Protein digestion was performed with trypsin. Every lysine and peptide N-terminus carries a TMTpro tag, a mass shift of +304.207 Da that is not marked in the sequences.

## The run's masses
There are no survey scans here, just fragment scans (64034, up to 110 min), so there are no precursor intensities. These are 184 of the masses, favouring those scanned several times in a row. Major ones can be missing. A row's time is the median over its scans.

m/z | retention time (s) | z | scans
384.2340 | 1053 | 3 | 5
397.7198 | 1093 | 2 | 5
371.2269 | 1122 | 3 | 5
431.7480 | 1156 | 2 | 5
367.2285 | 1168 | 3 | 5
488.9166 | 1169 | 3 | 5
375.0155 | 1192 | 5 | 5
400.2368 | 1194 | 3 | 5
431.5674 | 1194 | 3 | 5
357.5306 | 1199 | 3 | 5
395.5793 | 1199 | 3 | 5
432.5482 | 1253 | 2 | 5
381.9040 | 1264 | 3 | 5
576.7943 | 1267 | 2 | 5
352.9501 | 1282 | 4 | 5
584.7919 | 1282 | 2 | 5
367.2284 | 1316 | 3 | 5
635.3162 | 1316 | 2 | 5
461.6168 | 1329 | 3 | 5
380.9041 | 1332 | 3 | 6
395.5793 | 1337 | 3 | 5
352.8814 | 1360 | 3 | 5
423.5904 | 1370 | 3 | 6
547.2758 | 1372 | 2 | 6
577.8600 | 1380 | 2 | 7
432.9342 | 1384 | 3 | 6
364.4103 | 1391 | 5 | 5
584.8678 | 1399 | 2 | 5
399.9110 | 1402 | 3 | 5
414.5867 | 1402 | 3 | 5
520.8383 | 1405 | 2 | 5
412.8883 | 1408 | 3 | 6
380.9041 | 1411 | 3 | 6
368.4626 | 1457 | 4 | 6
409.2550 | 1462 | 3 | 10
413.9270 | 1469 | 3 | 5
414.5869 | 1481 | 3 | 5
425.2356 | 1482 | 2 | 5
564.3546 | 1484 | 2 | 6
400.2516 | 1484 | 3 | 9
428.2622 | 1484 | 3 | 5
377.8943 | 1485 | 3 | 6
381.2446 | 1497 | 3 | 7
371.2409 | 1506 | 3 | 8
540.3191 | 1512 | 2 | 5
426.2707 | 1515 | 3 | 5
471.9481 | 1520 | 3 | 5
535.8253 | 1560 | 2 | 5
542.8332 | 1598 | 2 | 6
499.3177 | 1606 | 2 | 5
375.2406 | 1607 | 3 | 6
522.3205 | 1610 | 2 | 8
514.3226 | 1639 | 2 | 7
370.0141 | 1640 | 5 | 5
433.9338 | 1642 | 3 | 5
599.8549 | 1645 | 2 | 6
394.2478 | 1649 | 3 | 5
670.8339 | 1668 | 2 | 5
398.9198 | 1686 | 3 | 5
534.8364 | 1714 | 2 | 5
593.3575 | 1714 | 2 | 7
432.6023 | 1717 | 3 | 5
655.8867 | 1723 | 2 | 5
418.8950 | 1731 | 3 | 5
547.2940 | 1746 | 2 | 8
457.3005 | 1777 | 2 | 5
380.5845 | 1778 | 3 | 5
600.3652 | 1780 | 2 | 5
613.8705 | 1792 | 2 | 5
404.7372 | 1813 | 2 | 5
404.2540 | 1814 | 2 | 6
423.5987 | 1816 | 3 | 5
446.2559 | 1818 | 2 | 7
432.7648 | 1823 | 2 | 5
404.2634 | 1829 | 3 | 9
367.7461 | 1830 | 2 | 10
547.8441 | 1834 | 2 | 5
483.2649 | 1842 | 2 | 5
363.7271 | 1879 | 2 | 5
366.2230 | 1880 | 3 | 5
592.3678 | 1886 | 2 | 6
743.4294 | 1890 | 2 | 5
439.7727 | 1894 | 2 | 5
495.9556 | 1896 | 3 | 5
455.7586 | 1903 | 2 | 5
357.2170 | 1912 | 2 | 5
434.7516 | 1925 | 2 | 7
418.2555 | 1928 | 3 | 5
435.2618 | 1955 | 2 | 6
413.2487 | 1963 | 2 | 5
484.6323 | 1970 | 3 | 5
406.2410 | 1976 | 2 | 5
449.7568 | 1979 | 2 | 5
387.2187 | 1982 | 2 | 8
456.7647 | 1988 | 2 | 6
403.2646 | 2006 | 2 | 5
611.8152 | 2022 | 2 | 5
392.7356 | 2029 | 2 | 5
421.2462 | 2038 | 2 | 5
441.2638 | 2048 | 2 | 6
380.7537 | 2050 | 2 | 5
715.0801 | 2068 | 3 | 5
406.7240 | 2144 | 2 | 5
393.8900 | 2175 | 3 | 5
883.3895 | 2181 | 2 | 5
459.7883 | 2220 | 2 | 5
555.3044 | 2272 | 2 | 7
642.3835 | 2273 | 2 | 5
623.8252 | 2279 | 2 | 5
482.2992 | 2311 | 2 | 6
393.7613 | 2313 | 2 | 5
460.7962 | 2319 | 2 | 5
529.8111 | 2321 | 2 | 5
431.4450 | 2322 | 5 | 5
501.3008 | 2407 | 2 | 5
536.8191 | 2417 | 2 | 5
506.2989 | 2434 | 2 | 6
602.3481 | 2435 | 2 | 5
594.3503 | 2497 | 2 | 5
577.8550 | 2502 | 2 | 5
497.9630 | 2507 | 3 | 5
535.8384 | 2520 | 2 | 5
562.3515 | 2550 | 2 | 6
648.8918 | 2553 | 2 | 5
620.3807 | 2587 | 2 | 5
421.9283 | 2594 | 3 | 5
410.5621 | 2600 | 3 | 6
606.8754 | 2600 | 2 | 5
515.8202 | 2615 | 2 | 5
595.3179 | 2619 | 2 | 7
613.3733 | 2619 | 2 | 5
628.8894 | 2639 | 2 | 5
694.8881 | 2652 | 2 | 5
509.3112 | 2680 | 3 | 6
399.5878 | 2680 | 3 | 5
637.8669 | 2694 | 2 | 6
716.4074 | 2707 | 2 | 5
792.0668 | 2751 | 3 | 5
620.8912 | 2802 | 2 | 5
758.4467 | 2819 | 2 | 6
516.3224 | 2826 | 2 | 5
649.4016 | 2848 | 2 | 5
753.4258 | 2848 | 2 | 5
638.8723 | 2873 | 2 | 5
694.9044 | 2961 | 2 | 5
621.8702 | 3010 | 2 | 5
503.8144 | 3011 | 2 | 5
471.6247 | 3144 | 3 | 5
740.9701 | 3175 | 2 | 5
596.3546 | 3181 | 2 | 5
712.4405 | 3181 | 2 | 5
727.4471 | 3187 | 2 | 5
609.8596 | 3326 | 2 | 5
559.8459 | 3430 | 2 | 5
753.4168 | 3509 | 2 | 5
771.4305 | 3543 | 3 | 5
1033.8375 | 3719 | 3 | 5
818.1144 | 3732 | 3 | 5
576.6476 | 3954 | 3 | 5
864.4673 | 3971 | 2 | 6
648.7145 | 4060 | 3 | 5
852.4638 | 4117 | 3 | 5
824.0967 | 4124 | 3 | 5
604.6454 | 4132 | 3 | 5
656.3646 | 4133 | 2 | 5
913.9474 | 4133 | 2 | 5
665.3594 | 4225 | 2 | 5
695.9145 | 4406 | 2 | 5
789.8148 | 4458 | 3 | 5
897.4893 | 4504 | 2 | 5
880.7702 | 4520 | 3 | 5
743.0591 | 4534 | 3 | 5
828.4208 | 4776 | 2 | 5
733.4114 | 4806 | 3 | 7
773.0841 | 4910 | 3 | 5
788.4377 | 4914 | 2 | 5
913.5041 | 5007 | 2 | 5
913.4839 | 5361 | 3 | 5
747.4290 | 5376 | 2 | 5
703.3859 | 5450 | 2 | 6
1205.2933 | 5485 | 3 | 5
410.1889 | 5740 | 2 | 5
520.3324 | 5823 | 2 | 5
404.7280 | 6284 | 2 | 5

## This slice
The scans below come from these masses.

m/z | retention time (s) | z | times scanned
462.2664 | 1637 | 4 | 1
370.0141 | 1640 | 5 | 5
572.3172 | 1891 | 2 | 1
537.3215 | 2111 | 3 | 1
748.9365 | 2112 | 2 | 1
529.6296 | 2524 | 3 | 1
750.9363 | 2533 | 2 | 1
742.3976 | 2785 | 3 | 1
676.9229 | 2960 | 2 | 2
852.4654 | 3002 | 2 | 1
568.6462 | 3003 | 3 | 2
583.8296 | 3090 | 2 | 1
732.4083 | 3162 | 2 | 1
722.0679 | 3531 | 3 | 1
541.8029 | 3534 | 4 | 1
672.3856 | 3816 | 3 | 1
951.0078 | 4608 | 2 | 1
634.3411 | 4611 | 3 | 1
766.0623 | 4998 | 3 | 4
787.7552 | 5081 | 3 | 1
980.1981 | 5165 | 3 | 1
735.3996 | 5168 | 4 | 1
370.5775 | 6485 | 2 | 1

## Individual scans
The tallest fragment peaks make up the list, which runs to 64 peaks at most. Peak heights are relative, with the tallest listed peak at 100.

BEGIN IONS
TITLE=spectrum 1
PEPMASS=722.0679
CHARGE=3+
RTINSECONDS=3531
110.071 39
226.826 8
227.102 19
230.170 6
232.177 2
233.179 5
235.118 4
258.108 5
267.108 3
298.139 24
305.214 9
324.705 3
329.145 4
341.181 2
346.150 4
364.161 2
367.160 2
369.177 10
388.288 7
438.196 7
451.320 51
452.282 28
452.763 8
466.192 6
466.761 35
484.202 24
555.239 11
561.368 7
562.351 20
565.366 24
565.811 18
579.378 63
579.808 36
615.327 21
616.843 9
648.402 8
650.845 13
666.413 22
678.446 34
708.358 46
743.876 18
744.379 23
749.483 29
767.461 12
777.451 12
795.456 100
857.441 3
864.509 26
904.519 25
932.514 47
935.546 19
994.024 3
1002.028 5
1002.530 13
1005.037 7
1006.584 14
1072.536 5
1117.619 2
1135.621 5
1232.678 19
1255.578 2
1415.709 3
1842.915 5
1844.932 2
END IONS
Proposed peptides:
1) FITEHPEAADAVQK | very strong
Ions assigned:
| m/z | ion |
|---|---|
| 795.456 | b4 |
| 579.378 | y2 |
| 451.320 | y1 |
| 932.514 | b5 |
| 708.358 | b10++ |
| 110.071 | H immonium |
| 579.808 | b7++ |
| 466.761 | b5++ |
| 678.446 | y3 |
| 749.483 | y4 |
| 452.282 | b1 |
| 864.509 | y5 |
| 904.519 | a5 |
| 298.139 | internal PEA |
| 565.366 | b2 |
| 484.202 | internal PEAAD |
| 744.379 | b11++ iso1 |
| 666.413 | b3 |
| 615.327 | b8++ |
| 562.351 | y2-NH3 |
| 1232.678 | y9 |
| 227.102 | internal PE |
| 935.546 | y6 |
| 743.876 | b11++ |
| 1006.584 | y7 |
| 650.845 | b9++ |
| 777.451 | b4-H2O |
| 767.461 | a4 |
| 555.239 | internal PEAADA |
| 369.177 | internal PEAA |
| 305.214 | cleaved tag |
| 616.843 | y9++ |
| 648.402 | b3-H2O |
| 561.368 | y2-H2O |
| 1135.621 | y8 |
| 258.108 | internal AAD |
| 235.118 | internal HP |
| 329.145 | internal AADA |
| 346.150 | internal EHP-H2O |
| 267.108 | internal EH |
| 1415.709 | b10 |
| 857.441 | b13++ |
| 1117.619 | y8-H2O |
| 364.161 | internal EHP |

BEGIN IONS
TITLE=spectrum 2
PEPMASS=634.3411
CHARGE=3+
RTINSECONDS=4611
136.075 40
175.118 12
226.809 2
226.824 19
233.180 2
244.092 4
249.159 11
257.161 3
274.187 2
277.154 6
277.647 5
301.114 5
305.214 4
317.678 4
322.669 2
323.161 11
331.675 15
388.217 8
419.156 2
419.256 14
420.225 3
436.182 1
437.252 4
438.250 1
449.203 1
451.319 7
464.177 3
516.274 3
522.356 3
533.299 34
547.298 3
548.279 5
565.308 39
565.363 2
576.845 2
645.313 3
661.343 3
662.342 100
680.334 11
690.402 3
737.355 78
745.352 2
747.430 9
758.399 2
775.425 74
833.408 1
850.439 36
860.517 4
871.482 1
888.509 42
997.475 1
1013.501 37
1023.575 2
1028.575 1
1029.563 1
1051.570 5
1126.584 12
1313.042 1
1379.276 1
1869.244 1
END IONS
Proposed peptides:
1) NNELLYLGDQYVR | very strong
Ions assigned:
| m/z | ion |
|---|---|
| 662.342 | b3 |
| 737.355 | y6 |
| 775.425 | b4 |
| 888.509 | b5 |
| 136.075 | Y immonium |
| 565.308 | y4 |
| 1013.501 | y8 |
| 850.439 | y7 |
| 533.299 | b2 |
| 419.256 | b1 |
| 1126.584 | y9 |
| 175.118 | y1 |
| 249.159 | internal LY-CO |
| 680.334 | y5 |
| 747.430 | a4 |
| 277.154 | internal LY |
| 301.114 | internal GDQ |
| 1051.570 | b6 |
| 548.279 | y4-NH3 |
| 860.517 | a5 |
| 437.252 | y3 |
| 305.214 | cleaved tag |
| 244.092 | internal NE |
| 464.177 | internal GDQY |
| 516.274 | b2-NH3 |
| 547.298 | y4-H2O |
| 420.225 | y3-NH3 |
| 645.313 | b3-NH3 |
| 257.161 | y2-NH3 |
| 274.187 | y2 |
| 1023.575 | a6 |
| 758.399 | b4-NH3 |
| 449.203 | internal YLGD |
| 833.408 | y7-NH3 |
| 871.482 | b5-NH3 |

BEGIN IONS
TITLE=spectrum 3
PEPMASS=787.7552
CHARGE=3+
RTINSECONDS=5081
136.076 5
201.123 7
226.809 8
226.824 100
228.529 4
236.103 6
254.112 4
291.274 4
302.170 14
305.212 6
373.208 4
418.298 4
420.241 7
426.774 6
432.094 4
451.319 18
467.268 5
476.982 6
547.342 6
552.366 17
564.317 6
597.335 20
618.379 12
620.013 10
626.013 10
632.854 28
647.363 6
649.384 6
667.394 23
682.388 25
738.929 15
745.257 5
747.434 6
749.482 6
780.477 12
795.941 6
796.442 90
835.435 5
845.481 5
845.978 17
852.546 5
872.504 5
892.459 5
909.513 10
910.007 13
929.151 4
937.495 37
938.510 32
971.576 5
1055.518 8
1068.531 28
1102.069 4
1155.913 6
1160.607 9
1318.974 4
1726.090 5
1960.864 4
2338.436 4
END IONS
Proposed peptides:
1) LAEFGDMPSSLEIN[Deamidated]TK | very strong
Ions assigned:
| m/z | ion |
|---|---|
| 937.495 | b6 |
| 1068.531 | b7 |
| 667.394 | y3 |
| 451.319 | y1 |
| 552.366 | y2 |
| 618.379 | b3 |
| 780.477 | y4 |
| 909.513 | y5 |
| 747.434 | b4-H2O |
| 305.212 | cleaved tag |
| 647.363 | y9++ |
| 649.384 | y3-H2O |
| 418.298 | b1 |

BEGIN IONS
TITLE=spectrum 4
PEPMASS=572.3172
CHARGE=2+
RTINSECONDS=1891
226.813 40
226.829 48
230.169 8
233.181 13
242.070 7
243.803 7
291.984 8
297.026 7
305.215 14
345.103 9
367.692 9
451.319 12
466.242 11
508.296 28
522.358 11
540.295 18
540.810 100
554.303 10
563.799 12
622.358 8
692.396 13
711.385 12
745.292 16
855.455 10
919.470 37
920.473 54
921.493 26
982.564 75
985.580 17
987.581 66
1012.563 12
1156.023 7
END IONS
Proposed peptides: no peptide assigned

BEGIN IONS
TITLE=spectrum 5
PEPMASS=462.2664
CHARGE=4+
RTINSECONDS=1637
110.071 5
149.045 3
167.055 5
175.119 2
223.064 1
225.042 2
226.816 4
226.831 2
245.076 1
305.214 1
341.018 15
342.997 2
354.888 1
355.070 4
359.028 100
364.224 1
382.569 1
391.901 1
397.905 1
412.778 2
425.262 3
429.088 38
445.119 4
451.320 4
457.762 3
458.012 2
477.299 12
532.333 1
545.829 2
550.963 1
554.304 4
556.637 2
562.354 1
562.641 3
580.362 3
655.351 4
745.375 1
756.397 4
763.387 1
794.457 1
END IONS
Proposed peptides:
1) SKEHTTEHLR | very strong
Ions assigned:
| m/z | ion |
|---|---|
| 477.299 | b3++ |
| 110.071 | H immonium |
| 655.351 | y5 |
| 554.304 | y4 |
| 756.397 | y6 |
| 425.262 | y3 |
| 457.762 | p-H2O++++ |
| 458.012 | p-NH3++++ |
| 412.778 | b2++ |
| 175.119 | y1 |
| 545.829 | b4++ |
| 305.214 | cleaved tag |
| 364.224 | b4+++ |
| 397.905 | b5+++ |

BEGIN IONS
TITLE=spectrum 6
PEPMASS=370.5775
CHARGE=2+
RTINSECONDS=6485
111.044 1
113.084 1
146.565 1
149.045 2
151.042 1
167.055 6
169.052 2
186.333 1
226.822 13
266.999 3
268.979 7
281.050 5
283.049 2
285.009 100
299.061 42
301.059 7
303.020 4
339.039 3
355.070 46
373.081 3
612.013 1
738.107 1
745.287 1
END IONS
Proposed peptides: unidentified

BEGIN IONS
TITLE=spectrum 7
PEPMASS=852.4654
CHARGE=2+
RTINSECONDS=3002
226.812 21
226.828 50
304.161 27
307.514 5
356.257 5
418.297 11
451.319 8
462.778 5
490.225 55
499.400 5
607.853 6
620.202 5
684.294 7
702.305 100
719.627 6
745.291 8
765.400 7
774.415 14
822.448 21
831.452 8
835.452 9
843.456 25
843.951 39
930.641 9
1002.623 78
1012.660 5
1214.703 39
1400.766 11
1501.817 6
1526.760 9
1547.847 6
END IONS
Proposed peptides:
1) IVLTRDPDGEER | strong
Ions assigned:
| m/z | ion |
|---|---|
| 702.305 | y6 |
| 1002.623 | b6 |
| 490.225 | y4 |
| 843.951 | p-NH3++ |
| 1214.703 | b8 |
| 304.161 | y2 |
| 843.456 | p-H2O++ |
| 1400.766 | b10 |
| 418.297 | b1 |
| 684.294 | y6-H2O |
| 765.400 | b11++ |
| 607.853 | b8++ |

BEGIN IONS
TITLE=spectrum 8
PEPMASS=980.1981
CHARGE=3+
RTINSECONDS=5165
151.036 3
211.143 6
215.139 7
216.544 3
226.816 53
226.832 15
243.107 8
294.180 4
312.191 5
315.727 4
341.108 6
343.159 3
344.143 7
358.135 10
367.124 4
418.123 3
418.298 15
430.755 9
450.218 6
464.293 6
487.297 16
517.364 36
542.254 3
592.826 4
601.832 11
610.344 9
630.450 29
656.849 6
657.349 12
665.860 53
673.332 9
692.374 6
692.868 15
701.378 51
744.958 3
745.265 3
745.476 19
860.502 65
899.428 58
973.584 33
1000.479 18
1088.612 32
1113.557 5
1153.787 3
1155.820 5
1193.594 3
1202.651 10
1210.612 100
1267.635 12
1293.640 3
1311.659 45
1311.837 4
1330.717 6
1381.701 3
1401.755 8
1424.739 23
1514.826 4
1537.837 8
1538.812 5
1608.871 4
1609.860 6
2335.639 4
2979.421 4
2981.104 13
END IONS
Proposed peptides:
1) LVIDDIDNQALITPLTPEQNQQR | very strong
Ions assigned:
| m/z | ion |
|---|---|
| 1210.612 | y10 |
| 860.502 | b5 |
| 899.428 | y7 |
| 1311.659 | y11 |
| 517.364 | b2 |
| 973.584 | b6 |
| 1088.612 | b7 |
| 630.450 | b3 |
| 1424.739 | y12 |
| 745.476 | b4 |
| 1000.479 | y8 |
| 418.298 | b1 |
| 358.135 | internal DNQ |
| 1202.651 | b8 |
| 673.332 | y5 |
| 243.107 | internal NQ |
| 1401.755 | b10 |
| 1537.837 | y13 |
| 344.143 | internal IDD |
| 215.139 | internal IT |
| 1330.717 | b9 |
| 450.218 | y7++ |
| 211.143 | internal PL |
| 1609.860 | y14 iso1 |
| 312.191 | internal ITP |
| 1113.557 | y9 |
| 294.180 | internal ITP-H2O |
| 1514.826 | b11 |
| 1608.871 | y14 |
| 343.159 | internal IDN |
| 1193.594 | y10-NH3 |
| 1293.640 | y11-H2O |

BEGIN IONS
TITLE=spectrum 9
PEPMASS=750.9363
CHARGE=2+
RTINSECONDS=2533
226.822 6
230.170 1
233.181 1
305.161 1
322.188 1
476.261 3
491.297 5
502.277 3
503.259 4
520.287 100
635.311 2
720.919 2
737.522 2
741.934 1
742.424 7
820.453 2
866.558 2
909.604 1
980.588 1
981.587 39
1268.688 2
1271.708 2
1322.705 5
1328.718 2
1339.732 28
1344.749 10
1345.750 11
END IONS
Proposed peptides:
1) KEDPTFR | strong
Ions assigned:
| m/z | ion |
|---|---|
| 520.287 | y4 |
| 981.587 | b3 |
| 742.424 | p-NH3++ |
| 503.259 | y4-NH3 |
| 502.277 | y4-H2O |
| 866.558 | b2 |
| 737.522 | b1 |
| 635.311 | y5 |
| 305.161 | y2-NH3 |
| 741.934 | p-H2O++ |
| 322.188 | y2 |

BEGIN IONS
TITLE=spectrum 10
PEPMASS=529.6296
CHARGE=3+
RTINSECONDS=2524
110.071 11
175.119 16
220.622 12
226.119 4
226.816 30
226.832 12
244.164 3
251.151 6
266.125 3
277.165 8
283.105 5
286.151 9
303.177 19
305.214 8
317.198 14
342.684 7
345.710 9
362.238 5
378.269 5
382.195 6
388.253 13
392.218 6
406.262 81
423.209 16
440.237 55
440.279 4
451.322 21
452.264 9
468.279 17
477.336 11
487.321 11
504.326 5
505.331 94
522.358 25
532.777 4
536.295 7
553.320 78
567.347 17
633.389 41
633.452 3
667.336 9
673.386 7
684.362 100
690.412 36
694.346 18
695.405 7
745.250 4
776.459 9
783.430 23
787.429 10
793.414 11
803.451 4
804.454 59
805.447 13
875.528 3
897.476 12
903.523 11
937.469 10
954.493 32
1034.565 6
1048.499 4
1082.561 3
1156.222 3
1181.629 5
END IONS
Proposed peptides:
1) TVQGNVMLHQR | very strong
Ions assigned:
| m/z | ion |
|---|---|
| 684.362 | y5 |
| 505.331 | b2 |
| 406.262 | b1 |
| 553.320 | y4 |
| 804.454 | b5 |
| 440.237 | y3 |
| 633.389 | b3 |
| 690.412 | b4 |
| 954.493 | y8 |
| 783.430 | y6 |
| 303.177 | y2 |
| 423.209 | y3-NH3 |
| 175.119 | y1 |
| 220.622 | y3++ |
| 897.476 | y7 |
| 487.321 | b2-H2O |
| 903.523 | b6 |
| 110.071 | H immonium |
| 477.336 | a2 |
| 787.429 | b5-NH3 |
| 937.469 | y8-NH3 |
| 667.336 | y5-NH3 |
| 776.459 | a5 |
| 286.151 | y2-NH3 |
| 305.214 | cleaved tag |
| 277.165 | y4++ |
| 673.386 | b4-NH3 |
| 342.684 | y5++ |
| 536.295 | y4-NH3 |
| 392.218 | y6++ |
| 251.151 | internal LH |
| 1034.565 | b7 |
| 378.269 | a1 |
| 1181.629 | y10 |
| 266.125 | internal HQ |
| 1082.561 | y9 |
| 875.528 | a6 |

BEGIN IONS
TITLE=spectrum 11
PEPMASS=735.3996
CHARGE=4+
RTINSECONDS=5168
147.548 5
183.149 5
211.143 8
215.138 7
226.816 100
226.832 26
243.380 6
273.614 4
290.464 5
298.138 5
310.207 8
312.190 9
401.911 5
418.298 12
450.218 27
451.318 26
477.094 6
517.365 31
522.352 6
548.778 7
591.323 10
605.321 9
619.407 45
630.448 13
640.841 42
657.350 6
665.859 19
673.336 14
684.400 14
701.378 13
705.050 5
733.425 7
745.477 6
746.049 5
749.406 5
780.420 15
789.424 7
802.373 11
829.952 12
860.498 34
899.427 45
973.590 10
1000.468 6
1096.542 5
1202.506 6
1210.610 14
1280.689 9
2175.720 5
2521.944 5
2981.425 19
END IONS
Same neutral mass as scan 8, at another charge and at about the same time. The peaks in common include that scan's b4, b5, b6, y5, y7, y7++, y8 and y10.
Proposed peptides:
1) LVIDDIDNQALITPLTPEQNQQR | very strong
Ions assigned:
| m/z | ion |
|---|---|
| 899.427 | y7 |
| 860.498 | b5 |
| 517.365 | b2 |
| 450.218 | y7++ |
| 673.336 | y5 |
| 1210.610 | y10 |
| 630.448 | b3 |
| 418.298 | b1 |
| 802.373 | y6 |
| 973.590 | b6 |
| 312.190 | internal ITP |
| 548.778 | y9-NH3++ |
| 1000.468 | y8 |
| 745.477 | b4 |
| 1096.542 | y9-NH3 |

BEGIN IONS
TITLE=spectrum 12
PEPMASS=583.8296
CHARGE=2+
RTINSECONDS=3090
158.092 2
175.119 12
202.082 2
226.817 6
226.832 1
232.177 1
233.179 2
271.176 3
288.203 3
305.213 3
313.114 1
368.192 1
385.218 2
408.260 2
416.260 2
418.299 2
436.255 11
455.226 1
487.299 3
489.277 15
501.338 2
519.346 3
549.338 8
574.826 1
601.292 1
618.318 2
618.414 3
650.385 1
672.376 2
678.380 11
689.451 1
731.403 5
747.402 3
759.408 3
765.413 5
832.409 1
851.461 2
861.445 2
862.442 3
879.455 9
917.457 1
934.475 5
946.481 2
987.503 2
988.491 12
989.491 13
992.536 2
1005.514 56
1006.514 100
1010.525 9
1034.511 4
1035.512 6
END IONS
Proposed peptides:
1) MIESNLR | very strong
Ions assigned:
| m/z | ion |
|---|---|
| 489.277 | y4 |
| 175.119 | y1 |
| 678.380 | b3 |
| 436.255 | b1 |
| 879.455 | b5 |
| 549.338 | b2 |
| 765.413 | b4 |
| 731.403 | y6 |
| 288.203 | y2 |
| 271.176 | y2-NH3 |
| 747.402 | b4-H2O |
| 305.213 | cleaved tag |
| 385.218 | y3-NH3 |
| 158.092 | y1-NH3 |
| 618.318 | y5 |
| 992.536 | b6 |
| 408.260 | a1 |
| 851.461 | a5 |
| 861.445 | b5-H2O |
| 650.385 | a3 |
| 574.826 | p-H2O++ |
| 601.292 | y5-NH3 |
Likely interfering peptide: ITVAGGGESGQAGAIR/3 at m/z 583.33, with y4 416.260, y5 487.299, b2 519.346, b3 618.414, y7 672.376, b4 689.451, y8 759.408

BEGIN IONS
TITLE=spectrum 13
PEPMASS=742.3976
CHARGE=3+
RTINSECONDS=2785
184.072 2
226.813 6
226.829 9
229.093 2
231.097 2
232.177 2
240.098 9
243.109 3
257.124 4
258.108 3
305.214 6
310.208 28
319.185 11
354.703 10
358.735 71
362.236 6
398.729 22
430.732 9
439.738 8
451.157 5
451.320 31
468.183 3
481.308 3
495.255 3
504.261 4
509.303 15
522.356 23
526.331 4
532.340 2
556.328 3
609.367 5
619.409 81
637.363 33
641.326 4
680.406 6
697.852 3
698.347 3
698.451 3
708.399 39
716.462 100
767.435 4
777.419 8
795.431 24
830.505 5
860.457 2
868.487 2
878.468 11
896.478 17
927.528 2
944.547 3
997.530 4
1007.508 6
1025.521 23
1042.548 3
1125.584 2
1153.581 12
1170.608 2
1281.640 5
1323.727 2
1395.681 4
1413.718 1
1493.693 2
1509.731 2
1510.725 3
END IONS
Proposed peptides:
1) GFQASTEQQNNPPAK | very strong
Ions assigned:
| m/z | ion |
|---|---|
| 716.462 | y4 |
| 619.409 | y3 |
| 358.735 | y4++ |
| 708.399 | b4 |
| 637.363 | b3 |
| 451.320 | y1 |
| 310.208 | y3++ |
| 795.431 | b5 |
| 522.356 | y2 |
| 1025.521 | b7 |
| 896.478 | b6 |
| 509.303 | b2 |
| 1153.581 | b8 |
| 878.468 | b6-H2O |
| 240.098 | internal EQ-H2O |
| 777.419 | b5-H2O |
| 305.214 | cleaved tag |
| 1007.508 | b7-H2O |
| 362.236 | b1 |
| 680.406 | a4 |
| 830.505 | y5 |
| 609.367 | a3 |
| 1281.640 | b9 |
| 1395.681 | b10 |
| 257.124 | internal QQ |
| 997.530 | a7 |
| 767.435 | a5 |
| 481.308 | a2 |
| 698.451 | y4-H2O |
| 243.109 | internal QN |
| 258.108 | internal EQ |
| 944.547 | y6 |
| 231.097 | internal TE |
| 1125.584 | a8 |
| 868.487 | a6 |
| 229.093 | internal NN |
| 927.528 | y6-NH3 |
| 1509.731 | b11 |
| 1413.718 | y10-NH3 |

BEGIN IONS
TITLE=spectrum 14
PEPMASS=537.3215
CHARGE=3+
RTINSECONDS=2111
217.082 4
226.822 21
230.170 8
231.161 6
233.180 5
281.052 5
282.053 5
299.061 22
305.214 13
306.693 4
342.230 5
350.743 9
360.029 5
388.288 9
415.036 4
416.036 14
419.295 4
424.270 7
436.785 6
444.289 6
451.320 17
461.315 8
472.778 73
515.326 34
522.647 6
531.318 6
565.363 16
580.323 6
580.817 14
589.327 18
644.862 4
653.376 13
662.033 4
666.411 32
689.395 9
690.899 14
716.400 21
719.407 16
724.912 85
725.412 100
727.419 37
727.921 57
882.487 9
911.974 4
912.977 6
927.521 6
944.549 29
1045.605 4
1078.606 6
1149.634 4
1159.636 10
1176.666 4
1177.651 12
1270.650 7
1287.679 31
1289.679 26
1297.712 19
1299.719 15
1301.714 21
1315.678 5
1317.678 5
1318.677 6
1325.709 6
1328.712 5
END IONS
Proposed peptides:
1) RAPVTDTNK | very strong
Ions assigned:
| m/z | ion |
|---|---|
| 472.778 | b6++ |
| 515.326 | b2-NH3 |
| 666.411 | y3 |
| 944.549 | b6 |
| 451.320 | y1 |
| 565.363 | y2 |
| 305.214 | cleaved tag |
| 1159.636 | b8 |
| 882.487 | y5 |
| 461.315 | b1 |
| 531.318 | p-H2O+++ |
| 927.521 | b6-NH3 |
| 231.161 | b1++ |
| 1078.606 | y7 |
| 580.323 | b8++ |
| 1149.634 | y8 |
| 306.693 | b3-NH3++ |
| 1045.605 | b7 |

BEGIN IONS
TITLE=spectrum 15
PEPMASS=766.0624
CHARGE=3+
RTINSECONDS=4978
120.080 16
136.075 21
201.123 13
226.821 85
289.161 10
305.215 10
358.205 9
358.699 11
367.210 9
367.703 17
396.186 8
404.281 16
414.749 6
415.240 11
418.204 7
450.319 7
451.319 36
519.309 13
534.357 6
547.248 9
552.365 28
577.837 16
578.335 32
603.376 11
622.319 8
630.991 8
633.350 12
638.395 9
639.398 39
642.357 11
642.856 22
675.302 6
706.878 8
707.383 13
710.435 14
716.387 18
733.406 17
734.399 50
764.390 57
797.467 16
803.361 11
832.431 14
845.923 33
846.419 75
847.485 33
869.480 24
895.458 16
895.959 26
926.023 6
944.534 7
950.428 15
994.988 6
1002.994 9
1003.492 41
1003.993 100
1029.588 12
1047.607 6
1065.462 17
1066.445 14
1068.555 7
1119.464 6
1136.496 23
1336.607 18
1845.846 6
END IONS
Proposed peptides:
1) VN[Deamidated]NTLISLADFQQEENR | very strong
Ions assigned:
| m/z | ion |
|---|---|
| 734.399 | b4 |
| 847.485 | b5 |
| 1136.496 | y9 |
| 716.387 | b4-H2O |
| 1336.607 | y11 |
| 1065.462 | y8 |
| 120.080 | F immonium |
| 404.281 | b1 |
| 950.428 | y7 |
| 832.431 | y14++ |
| 519.309 | b2 |
| 1029.588 | b7-H2O |
| 633.350 | b3 |
| 803.361 | y6 |
| 305.215 | cleaved tag |
| 289.161 | y2 |
| 547.248 | y4 |
| 418.204 | y3 |
| 1119.464 | y9-NH3 |
| 675.302 | y5 |
| 1047.607 | b7 |

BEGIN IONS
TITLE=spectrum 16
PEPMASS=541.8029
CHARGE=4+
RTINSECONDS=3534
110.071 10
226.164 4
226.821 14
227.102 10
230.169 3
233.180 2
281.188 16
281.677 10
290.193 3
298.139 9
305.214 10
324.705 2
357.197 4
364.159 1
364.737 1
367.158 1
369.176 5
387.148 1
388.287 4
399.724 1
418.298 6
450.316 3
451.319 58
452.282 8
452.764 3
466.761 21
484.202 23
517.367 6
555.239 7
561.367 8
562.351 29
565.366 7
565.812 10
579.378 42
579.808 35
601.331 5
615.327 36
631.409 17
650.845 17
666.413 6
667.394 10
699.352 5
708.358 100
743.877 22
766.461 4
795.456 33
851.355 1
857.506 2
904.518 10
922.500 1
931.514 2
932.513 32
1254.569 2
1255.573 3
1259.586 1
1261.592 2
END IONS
Same neutral mass as scan 1, at another charge and at about the same time. Shared peaks include scan 1's b5++, b7++, b8++, b9++, b10++, b11++, y1 and y2.
Proposed peptides:
1) FITEHPEAADAVQK | very strong
Ions assigned:
| m/z | ion |
|---|---|
| 708.358 | b10++ |
| 451.319 | y1 |
| 579.378 | y2 |
| 615.327 | b8++ |
| 579.808 | b7++ |
| 795.456 | b4 |
| 932.513 | b5 |
| 562.351 | y2-NH3 |
| 484.202 | internal PEAAD |
| 743.877 | b11++ |
| 466.761 | b5++ |
| 650.845 | b9++ |
| 227.102 | internal PE |
| 281.677 | y2-NH3++ |
| 305.214 | cleaved tag |
| 110.071 | H immonium |
| 904.518 | a5 |
| 298.139 | internal PEA |
| 452.282 | b1 |
| 561.367 | y2-H2O |
| 565.366 | b2 |
| 555.239 | internal PEAADA |
| 666.413 | b3 |
| 699.352 | b10-H2O++ |
| 369.176 | internal PEAA |
| 226.164 | y1++ |
| 290.193 | y2++ |
| 364.159 | internal EHP |
| 387.148 | internal EAAD |

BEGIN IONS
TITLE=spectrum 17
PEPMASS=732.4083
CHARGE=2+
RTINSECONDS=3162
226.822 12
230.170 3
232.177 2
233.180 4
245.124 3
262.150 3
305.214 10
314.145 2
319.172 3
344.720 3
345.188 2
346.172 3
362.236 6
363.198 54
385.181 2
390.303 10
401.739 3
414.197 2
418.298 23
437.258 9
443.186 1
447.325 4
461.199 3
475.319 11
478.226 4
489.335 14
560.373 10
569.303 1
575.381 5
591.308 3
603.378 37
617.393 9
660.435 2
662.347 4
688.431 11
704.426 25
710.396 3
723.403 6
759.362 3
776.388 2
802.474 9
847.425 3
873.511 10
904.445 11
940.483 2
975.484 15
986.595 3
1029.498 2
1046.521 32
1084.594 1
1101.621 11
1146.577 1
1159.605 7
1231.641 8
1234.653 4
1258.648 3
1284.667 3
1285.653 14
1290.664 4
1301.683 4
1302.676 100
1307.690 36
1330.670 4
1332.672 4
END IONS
Proposed peptides:
1) LAAGANALDTSR | very strong
Ions assigned:
| m/z | ion |
|---|---|
| 363.198 | y3 |
| 1046.521 | y11 |
| 418.298 | b1 |
| 975.484 | y10 |
| 489.335 | b2 |
| 904.445 | y9 |
| 688.431 | b5 |
| 1101.621 | b9 |
| 873.511 | b7 |
| 390.303 | a1 |
| 560.373 | b3 |
| 305.214 | cleaved tag |
| 617.393 | b4 |
| 802.474 | b6 |
| 723.403 | p-H2O++ |
| 662.347 | y6 |
| 478.226 | y4 |
| 986.595 | b8 |
| 262.150 | y2 |
| 461.199 | y4-NH3 |
| 346.172 | y3-NH3 |
| 591.308 | y5 |
| 245.124 | y2-NH3 |
| 759.362 | y7-NH3 |
| 847.425 | y8 |
| 776.388 | y7 |
| 314.145 | internal AGAN |
| 345.188 | y3-H2O |
| 1029.498 | y11-NH3 |
| 660.435 | a5 |
| 414.197 | internal NALD |
| 1084.594 | b9-NH3 |

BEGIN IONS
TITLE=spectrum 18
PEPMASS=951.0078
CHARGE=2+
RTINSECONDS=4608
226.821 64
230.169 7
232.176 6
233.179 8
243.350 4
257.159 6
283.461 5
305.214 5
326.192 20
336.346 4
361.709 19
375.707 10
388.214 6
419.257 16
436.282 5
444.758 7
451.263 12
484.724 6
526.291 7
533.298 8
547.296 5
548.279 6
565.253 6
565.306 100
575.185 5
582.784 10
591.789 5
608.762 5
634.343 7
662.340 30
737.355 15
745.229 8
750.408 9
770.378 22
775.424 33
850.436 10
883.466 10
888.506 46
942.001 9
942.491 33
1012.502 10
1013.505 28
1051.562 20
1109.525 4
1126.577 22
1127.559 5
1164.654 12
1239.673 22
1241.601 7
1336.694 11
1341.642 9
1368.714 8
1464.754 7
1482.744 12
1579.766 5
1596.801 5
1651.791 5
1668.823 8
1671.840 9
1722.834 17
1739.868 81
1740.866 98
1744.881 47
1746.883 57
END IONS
Same neutral mass as scan 2, at another charge and at about the same time. The peaks in common include scan 2's b4, b5, b6, y4, y6, y7, y8 and y9.
Proposed peptides:
1) NNELLYLGDQYVR | very strong
Ions assigned:
| m/z | ion |
|---|---|
| 565.306 | y4 |
| 888.506 | b5 |
| 942.491 | p-NH3++ |
| 775.424 | b4 |
| 662.340 | b3 |
| 1013.505 | y8 |
| 1239.673 | y10 |
| 1126.577 | y9 |
| 1051.562 | b6 |
| 419.257 | b1 |
| 737.355 | y6 |
| 1164.654 | b7 |
| 1482.744 | y12 |
| 1336.694 | b9 |
| 850.436 | y7 |
| 942.001 | p-H2O++ |
| 1368.714 | y11 |
| 533.298 | b2 |
| 634.343 | a3 |
| 1464.754 | b10 |
| 257.159 | y2-NH3 |
| 548.279 | y4-NH3 |
| 305.214 | cleaved tag |
| 547.296 | y4-H2O |

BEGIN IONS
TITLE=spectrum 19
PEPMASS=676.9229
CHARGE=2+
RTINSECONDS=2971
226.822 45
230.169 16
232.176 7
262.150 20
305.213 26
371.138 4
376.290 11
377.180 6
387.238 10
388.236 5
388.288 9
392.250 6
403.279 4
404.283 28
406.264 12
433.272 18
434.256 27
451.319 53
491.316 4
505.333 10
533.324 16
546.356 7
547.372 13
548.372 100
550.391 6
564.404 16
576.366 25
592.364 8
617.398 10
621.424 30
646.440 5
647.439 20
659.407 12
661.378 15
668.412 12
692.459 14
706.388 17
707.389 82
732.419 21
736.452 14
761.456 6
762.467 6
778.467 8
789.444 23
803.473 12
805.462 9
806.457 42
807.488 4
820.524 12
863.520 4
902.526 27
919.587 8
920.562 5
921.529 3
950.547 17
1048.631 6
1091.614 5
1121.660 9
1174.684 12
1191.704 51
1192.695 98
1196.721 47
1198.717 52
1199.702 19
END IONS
Proposed peptides:
1) QLAN[Deamidated]AVK | weak
2) VVNDGIK | very weak
3) QLAGDIK | very weak
Ions assigned for the leading candidate:
| m/z | ion |
|---|---|
| 451.319 | y1 |
| 621.424 | y3 |
| 902.526 | b6 |
| 305.213 | cleaved tag |
| 732.419 | b4 |
| 433.272 | b1 |
| 736.452 | y4 |
| 668.412 | p-NH3++ |
| 617.398 | b3 |
| 546.356 | b2 |
| 550.391 | y2 |
| 807.488 | y5 |

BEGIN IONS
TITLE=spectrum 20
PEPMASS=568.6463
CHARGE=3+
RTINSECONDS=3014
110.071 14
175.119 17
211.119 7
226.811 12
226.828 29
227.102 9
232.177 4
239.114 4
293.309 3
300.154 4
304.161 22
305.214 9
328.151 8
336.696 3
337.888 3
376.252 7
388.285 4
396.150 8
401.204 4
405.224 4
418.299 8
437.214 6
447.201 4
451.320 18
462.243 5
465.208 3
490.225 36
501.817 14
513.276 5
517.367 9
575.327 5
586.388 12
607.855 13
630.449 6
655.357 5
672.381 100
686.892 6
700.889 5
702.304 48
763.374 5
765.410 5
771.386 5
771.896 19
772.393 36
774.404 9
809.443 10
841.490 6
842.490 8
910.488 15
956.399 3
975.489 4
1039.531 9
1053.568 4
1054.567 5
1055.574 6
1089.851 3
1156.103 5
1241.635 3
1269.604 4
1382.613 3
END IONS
Same neutral mass as scan 7, in a different charge state and at about the same time. The peaks in common include that scan's b1, b8++, b11++, y2, y4 and y6.
Proposed peptides:
1) IVLTRDPDGEER | very strong
Ions assigned:
| m/z | ion |
|---|---|
| 702.304 | y6 |
| 490.225 | y4 |
| 304.161 | y2 |
| 175.119 | y1 |
| 501.817 | b6++ |
| 607.855 | b8++ |
| 305.214 | cleaved tag |
| 517.367 | b2 |
| 418.299 | b1 |
| 630.449 | b3 |
| 700.889 | b10++ |
| 765.410 | b11++ |
| 1269.604 | y11-NH3 |
| 956.399 | y8-NH3 |

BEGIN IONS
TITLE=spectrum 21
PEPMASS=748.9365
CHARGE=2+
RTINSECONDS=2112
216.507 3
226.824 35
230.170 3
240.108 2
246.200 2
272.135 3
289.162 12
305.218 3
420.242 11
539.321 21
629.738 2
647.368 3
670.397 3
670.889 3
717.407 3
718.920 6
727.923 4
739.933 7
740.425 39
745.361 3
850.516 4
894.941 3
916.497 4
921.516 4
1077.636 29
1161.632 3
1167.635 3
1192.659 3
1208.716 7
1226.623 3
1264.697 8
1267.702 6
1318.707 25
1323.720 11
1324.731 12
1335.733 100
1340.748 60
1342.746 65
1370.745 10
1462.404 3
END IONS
Proposed peptides: unidentified

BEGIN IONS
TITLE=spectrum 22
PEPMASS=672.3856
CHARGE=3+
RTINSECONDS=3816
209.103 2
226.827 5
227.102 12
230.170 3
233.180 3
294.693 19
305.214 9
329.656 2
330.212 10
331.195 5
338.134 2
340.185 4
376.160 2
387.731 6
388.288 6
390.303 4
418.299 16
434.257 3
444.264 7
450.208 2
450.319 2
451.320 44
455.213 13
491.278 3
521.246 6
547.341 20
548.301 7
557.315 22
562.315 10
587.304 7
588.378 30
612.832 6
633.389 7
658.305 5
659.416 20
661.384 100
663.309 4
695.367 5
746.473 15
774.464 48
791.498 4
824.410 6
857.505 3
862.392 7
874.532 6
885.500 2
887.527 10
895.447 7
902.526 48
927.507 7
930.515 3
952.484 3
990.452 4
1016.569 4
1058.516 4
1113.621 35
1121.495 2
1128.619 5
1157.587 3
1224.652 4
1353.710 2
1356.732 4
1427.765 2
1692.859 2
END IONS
Proposed peptides:
1) LENIQPELDAHK | very strong
Ions assigned:
| m/z | ion |
|---|---|
| 661.384 | b3 |
| 774.464 | b4 |
| 902.526 | b5 |
| 451.320 | y1 |
| 1113.621 | y7 |
| 588.378 | y2 |
| 557.315 | y7++ |
| 659.416 | y3 |
| 547.341 | b2 |
| 294.693 | y2++ |
| 418.299 | b1 |
| 746.473 | a4 |
| 455.213 | internal PELD |
| 227.102 | internal PE |
| 330.212 | y3++ |
| 887.527 | y5 |
| 305.214 | cleaved tag |
| 444.264 | y5++ |
| 633.389 | a3 |
| 874.532 | a5 |
| 612.832 | y8-NH3++ |
| 1128.619 | b7 |
| 663.309 | internal PELDAH |
| 1356.732 | b9 |
| 1224.652 | y8-NH3 |
| 340.185 | internal PEL |
| 390.303 | a1 |
| 1016.569 | y6 |
| 209.103 | internal AH |
| 1427.765 | b10 |
| 885.500 | b5-NH3 |

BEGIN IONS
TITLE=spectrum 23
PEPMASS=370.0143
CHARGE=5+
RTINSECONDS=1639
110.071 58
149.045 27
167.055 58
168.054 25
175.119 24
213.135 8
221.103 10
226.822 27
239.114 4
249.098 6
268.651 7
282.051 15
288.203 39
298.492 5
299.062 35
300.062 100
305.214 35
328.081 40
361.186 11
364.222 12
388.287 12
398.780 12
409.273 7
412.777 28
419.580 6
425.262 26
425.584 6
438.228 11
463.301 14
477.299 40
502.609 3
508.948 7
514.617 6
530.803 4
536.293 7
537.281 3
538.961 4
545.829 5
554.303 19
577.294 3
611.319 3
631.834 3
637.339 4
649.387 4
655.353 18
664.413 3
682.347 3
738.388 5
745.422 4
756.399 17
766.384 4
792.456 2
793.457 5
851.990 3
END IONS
Same neutral mass as scan 5, in a different charge state and at about the same time. The peaks in common include that scan's b3++, b4++, b4+++, y1, y3, y4, y5 and y6.
Proposed peptides:
1) SKEHTTEHLR | very strong
Ions assigned:
| m/z | ion |
|---|---|
| 110.071 | H immonium |
| 477.299 | b3++ |
| 288.203 | y2 |
| 305.214 | cleaved tag |
| 412.777 | b2++ |
| 425.262 | y3 |
| 175.119 | y1 |
| 554.303 | y4 |
| 655.353 | y5 |
| 756.399 | y6 |
| 364.222 | b4+++ |
| 438.228 | y7-H2O++ |
| 213.135 | y3++ |
| 268.651 | y4-H2O++ |
| 536.293 | y4-H2O |
| 298.492 | y7+++ |
| 738.388 | y6-H2O |
| 545.829 | b4++ |
| 637.339 | y5-H2O |
| 537.281 | y4-NH3 |

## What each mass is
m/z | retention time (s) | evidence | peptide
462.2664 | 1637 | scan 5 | SKEHTTEHLR
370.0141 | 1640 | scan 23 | SKEHTTEHLR
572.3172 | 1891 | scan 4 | unknown
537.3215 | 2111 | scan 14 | RAPVTDTNK
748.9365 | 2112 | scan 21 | unknown
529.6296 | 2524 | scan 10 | TVQGNVMLHQR
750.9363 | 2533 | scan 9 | KEDPTFR
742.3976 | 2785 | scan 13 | GFQASTEQQNNPPAK
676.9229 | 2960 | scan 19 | QLAN[Deamidated]AVK (uncertain)
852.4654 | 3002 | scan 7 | IVLTRDPDGEER
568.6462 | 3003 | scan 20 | IVLTRDPDGEER
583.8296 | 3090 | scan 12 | MIESNLR
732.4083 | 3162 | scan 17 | LAAGANALDTSR
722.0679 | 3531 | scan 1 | FITEHPEAADAVQK
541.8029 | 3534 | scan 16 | FITEHPEAADAVQK
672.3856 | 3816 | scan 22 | LENIQPELDAHK
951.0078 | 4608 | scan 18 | NNELLYLGDQYVR
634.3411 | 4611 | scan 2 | NNELLYLGDQYVR
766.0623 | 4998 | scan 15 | VN[Deamidated]NTLISLADFQQEENR
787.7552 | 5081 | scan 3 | LAEFGDMPSSLEIN[Deamidated]TK
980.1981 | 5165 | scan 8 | LVIDDIDNQALITPLTPEQNQQR
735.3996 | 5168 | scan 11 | LVIDDIDNQALITPLTPEQNQQR
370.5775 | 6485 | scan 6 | unknown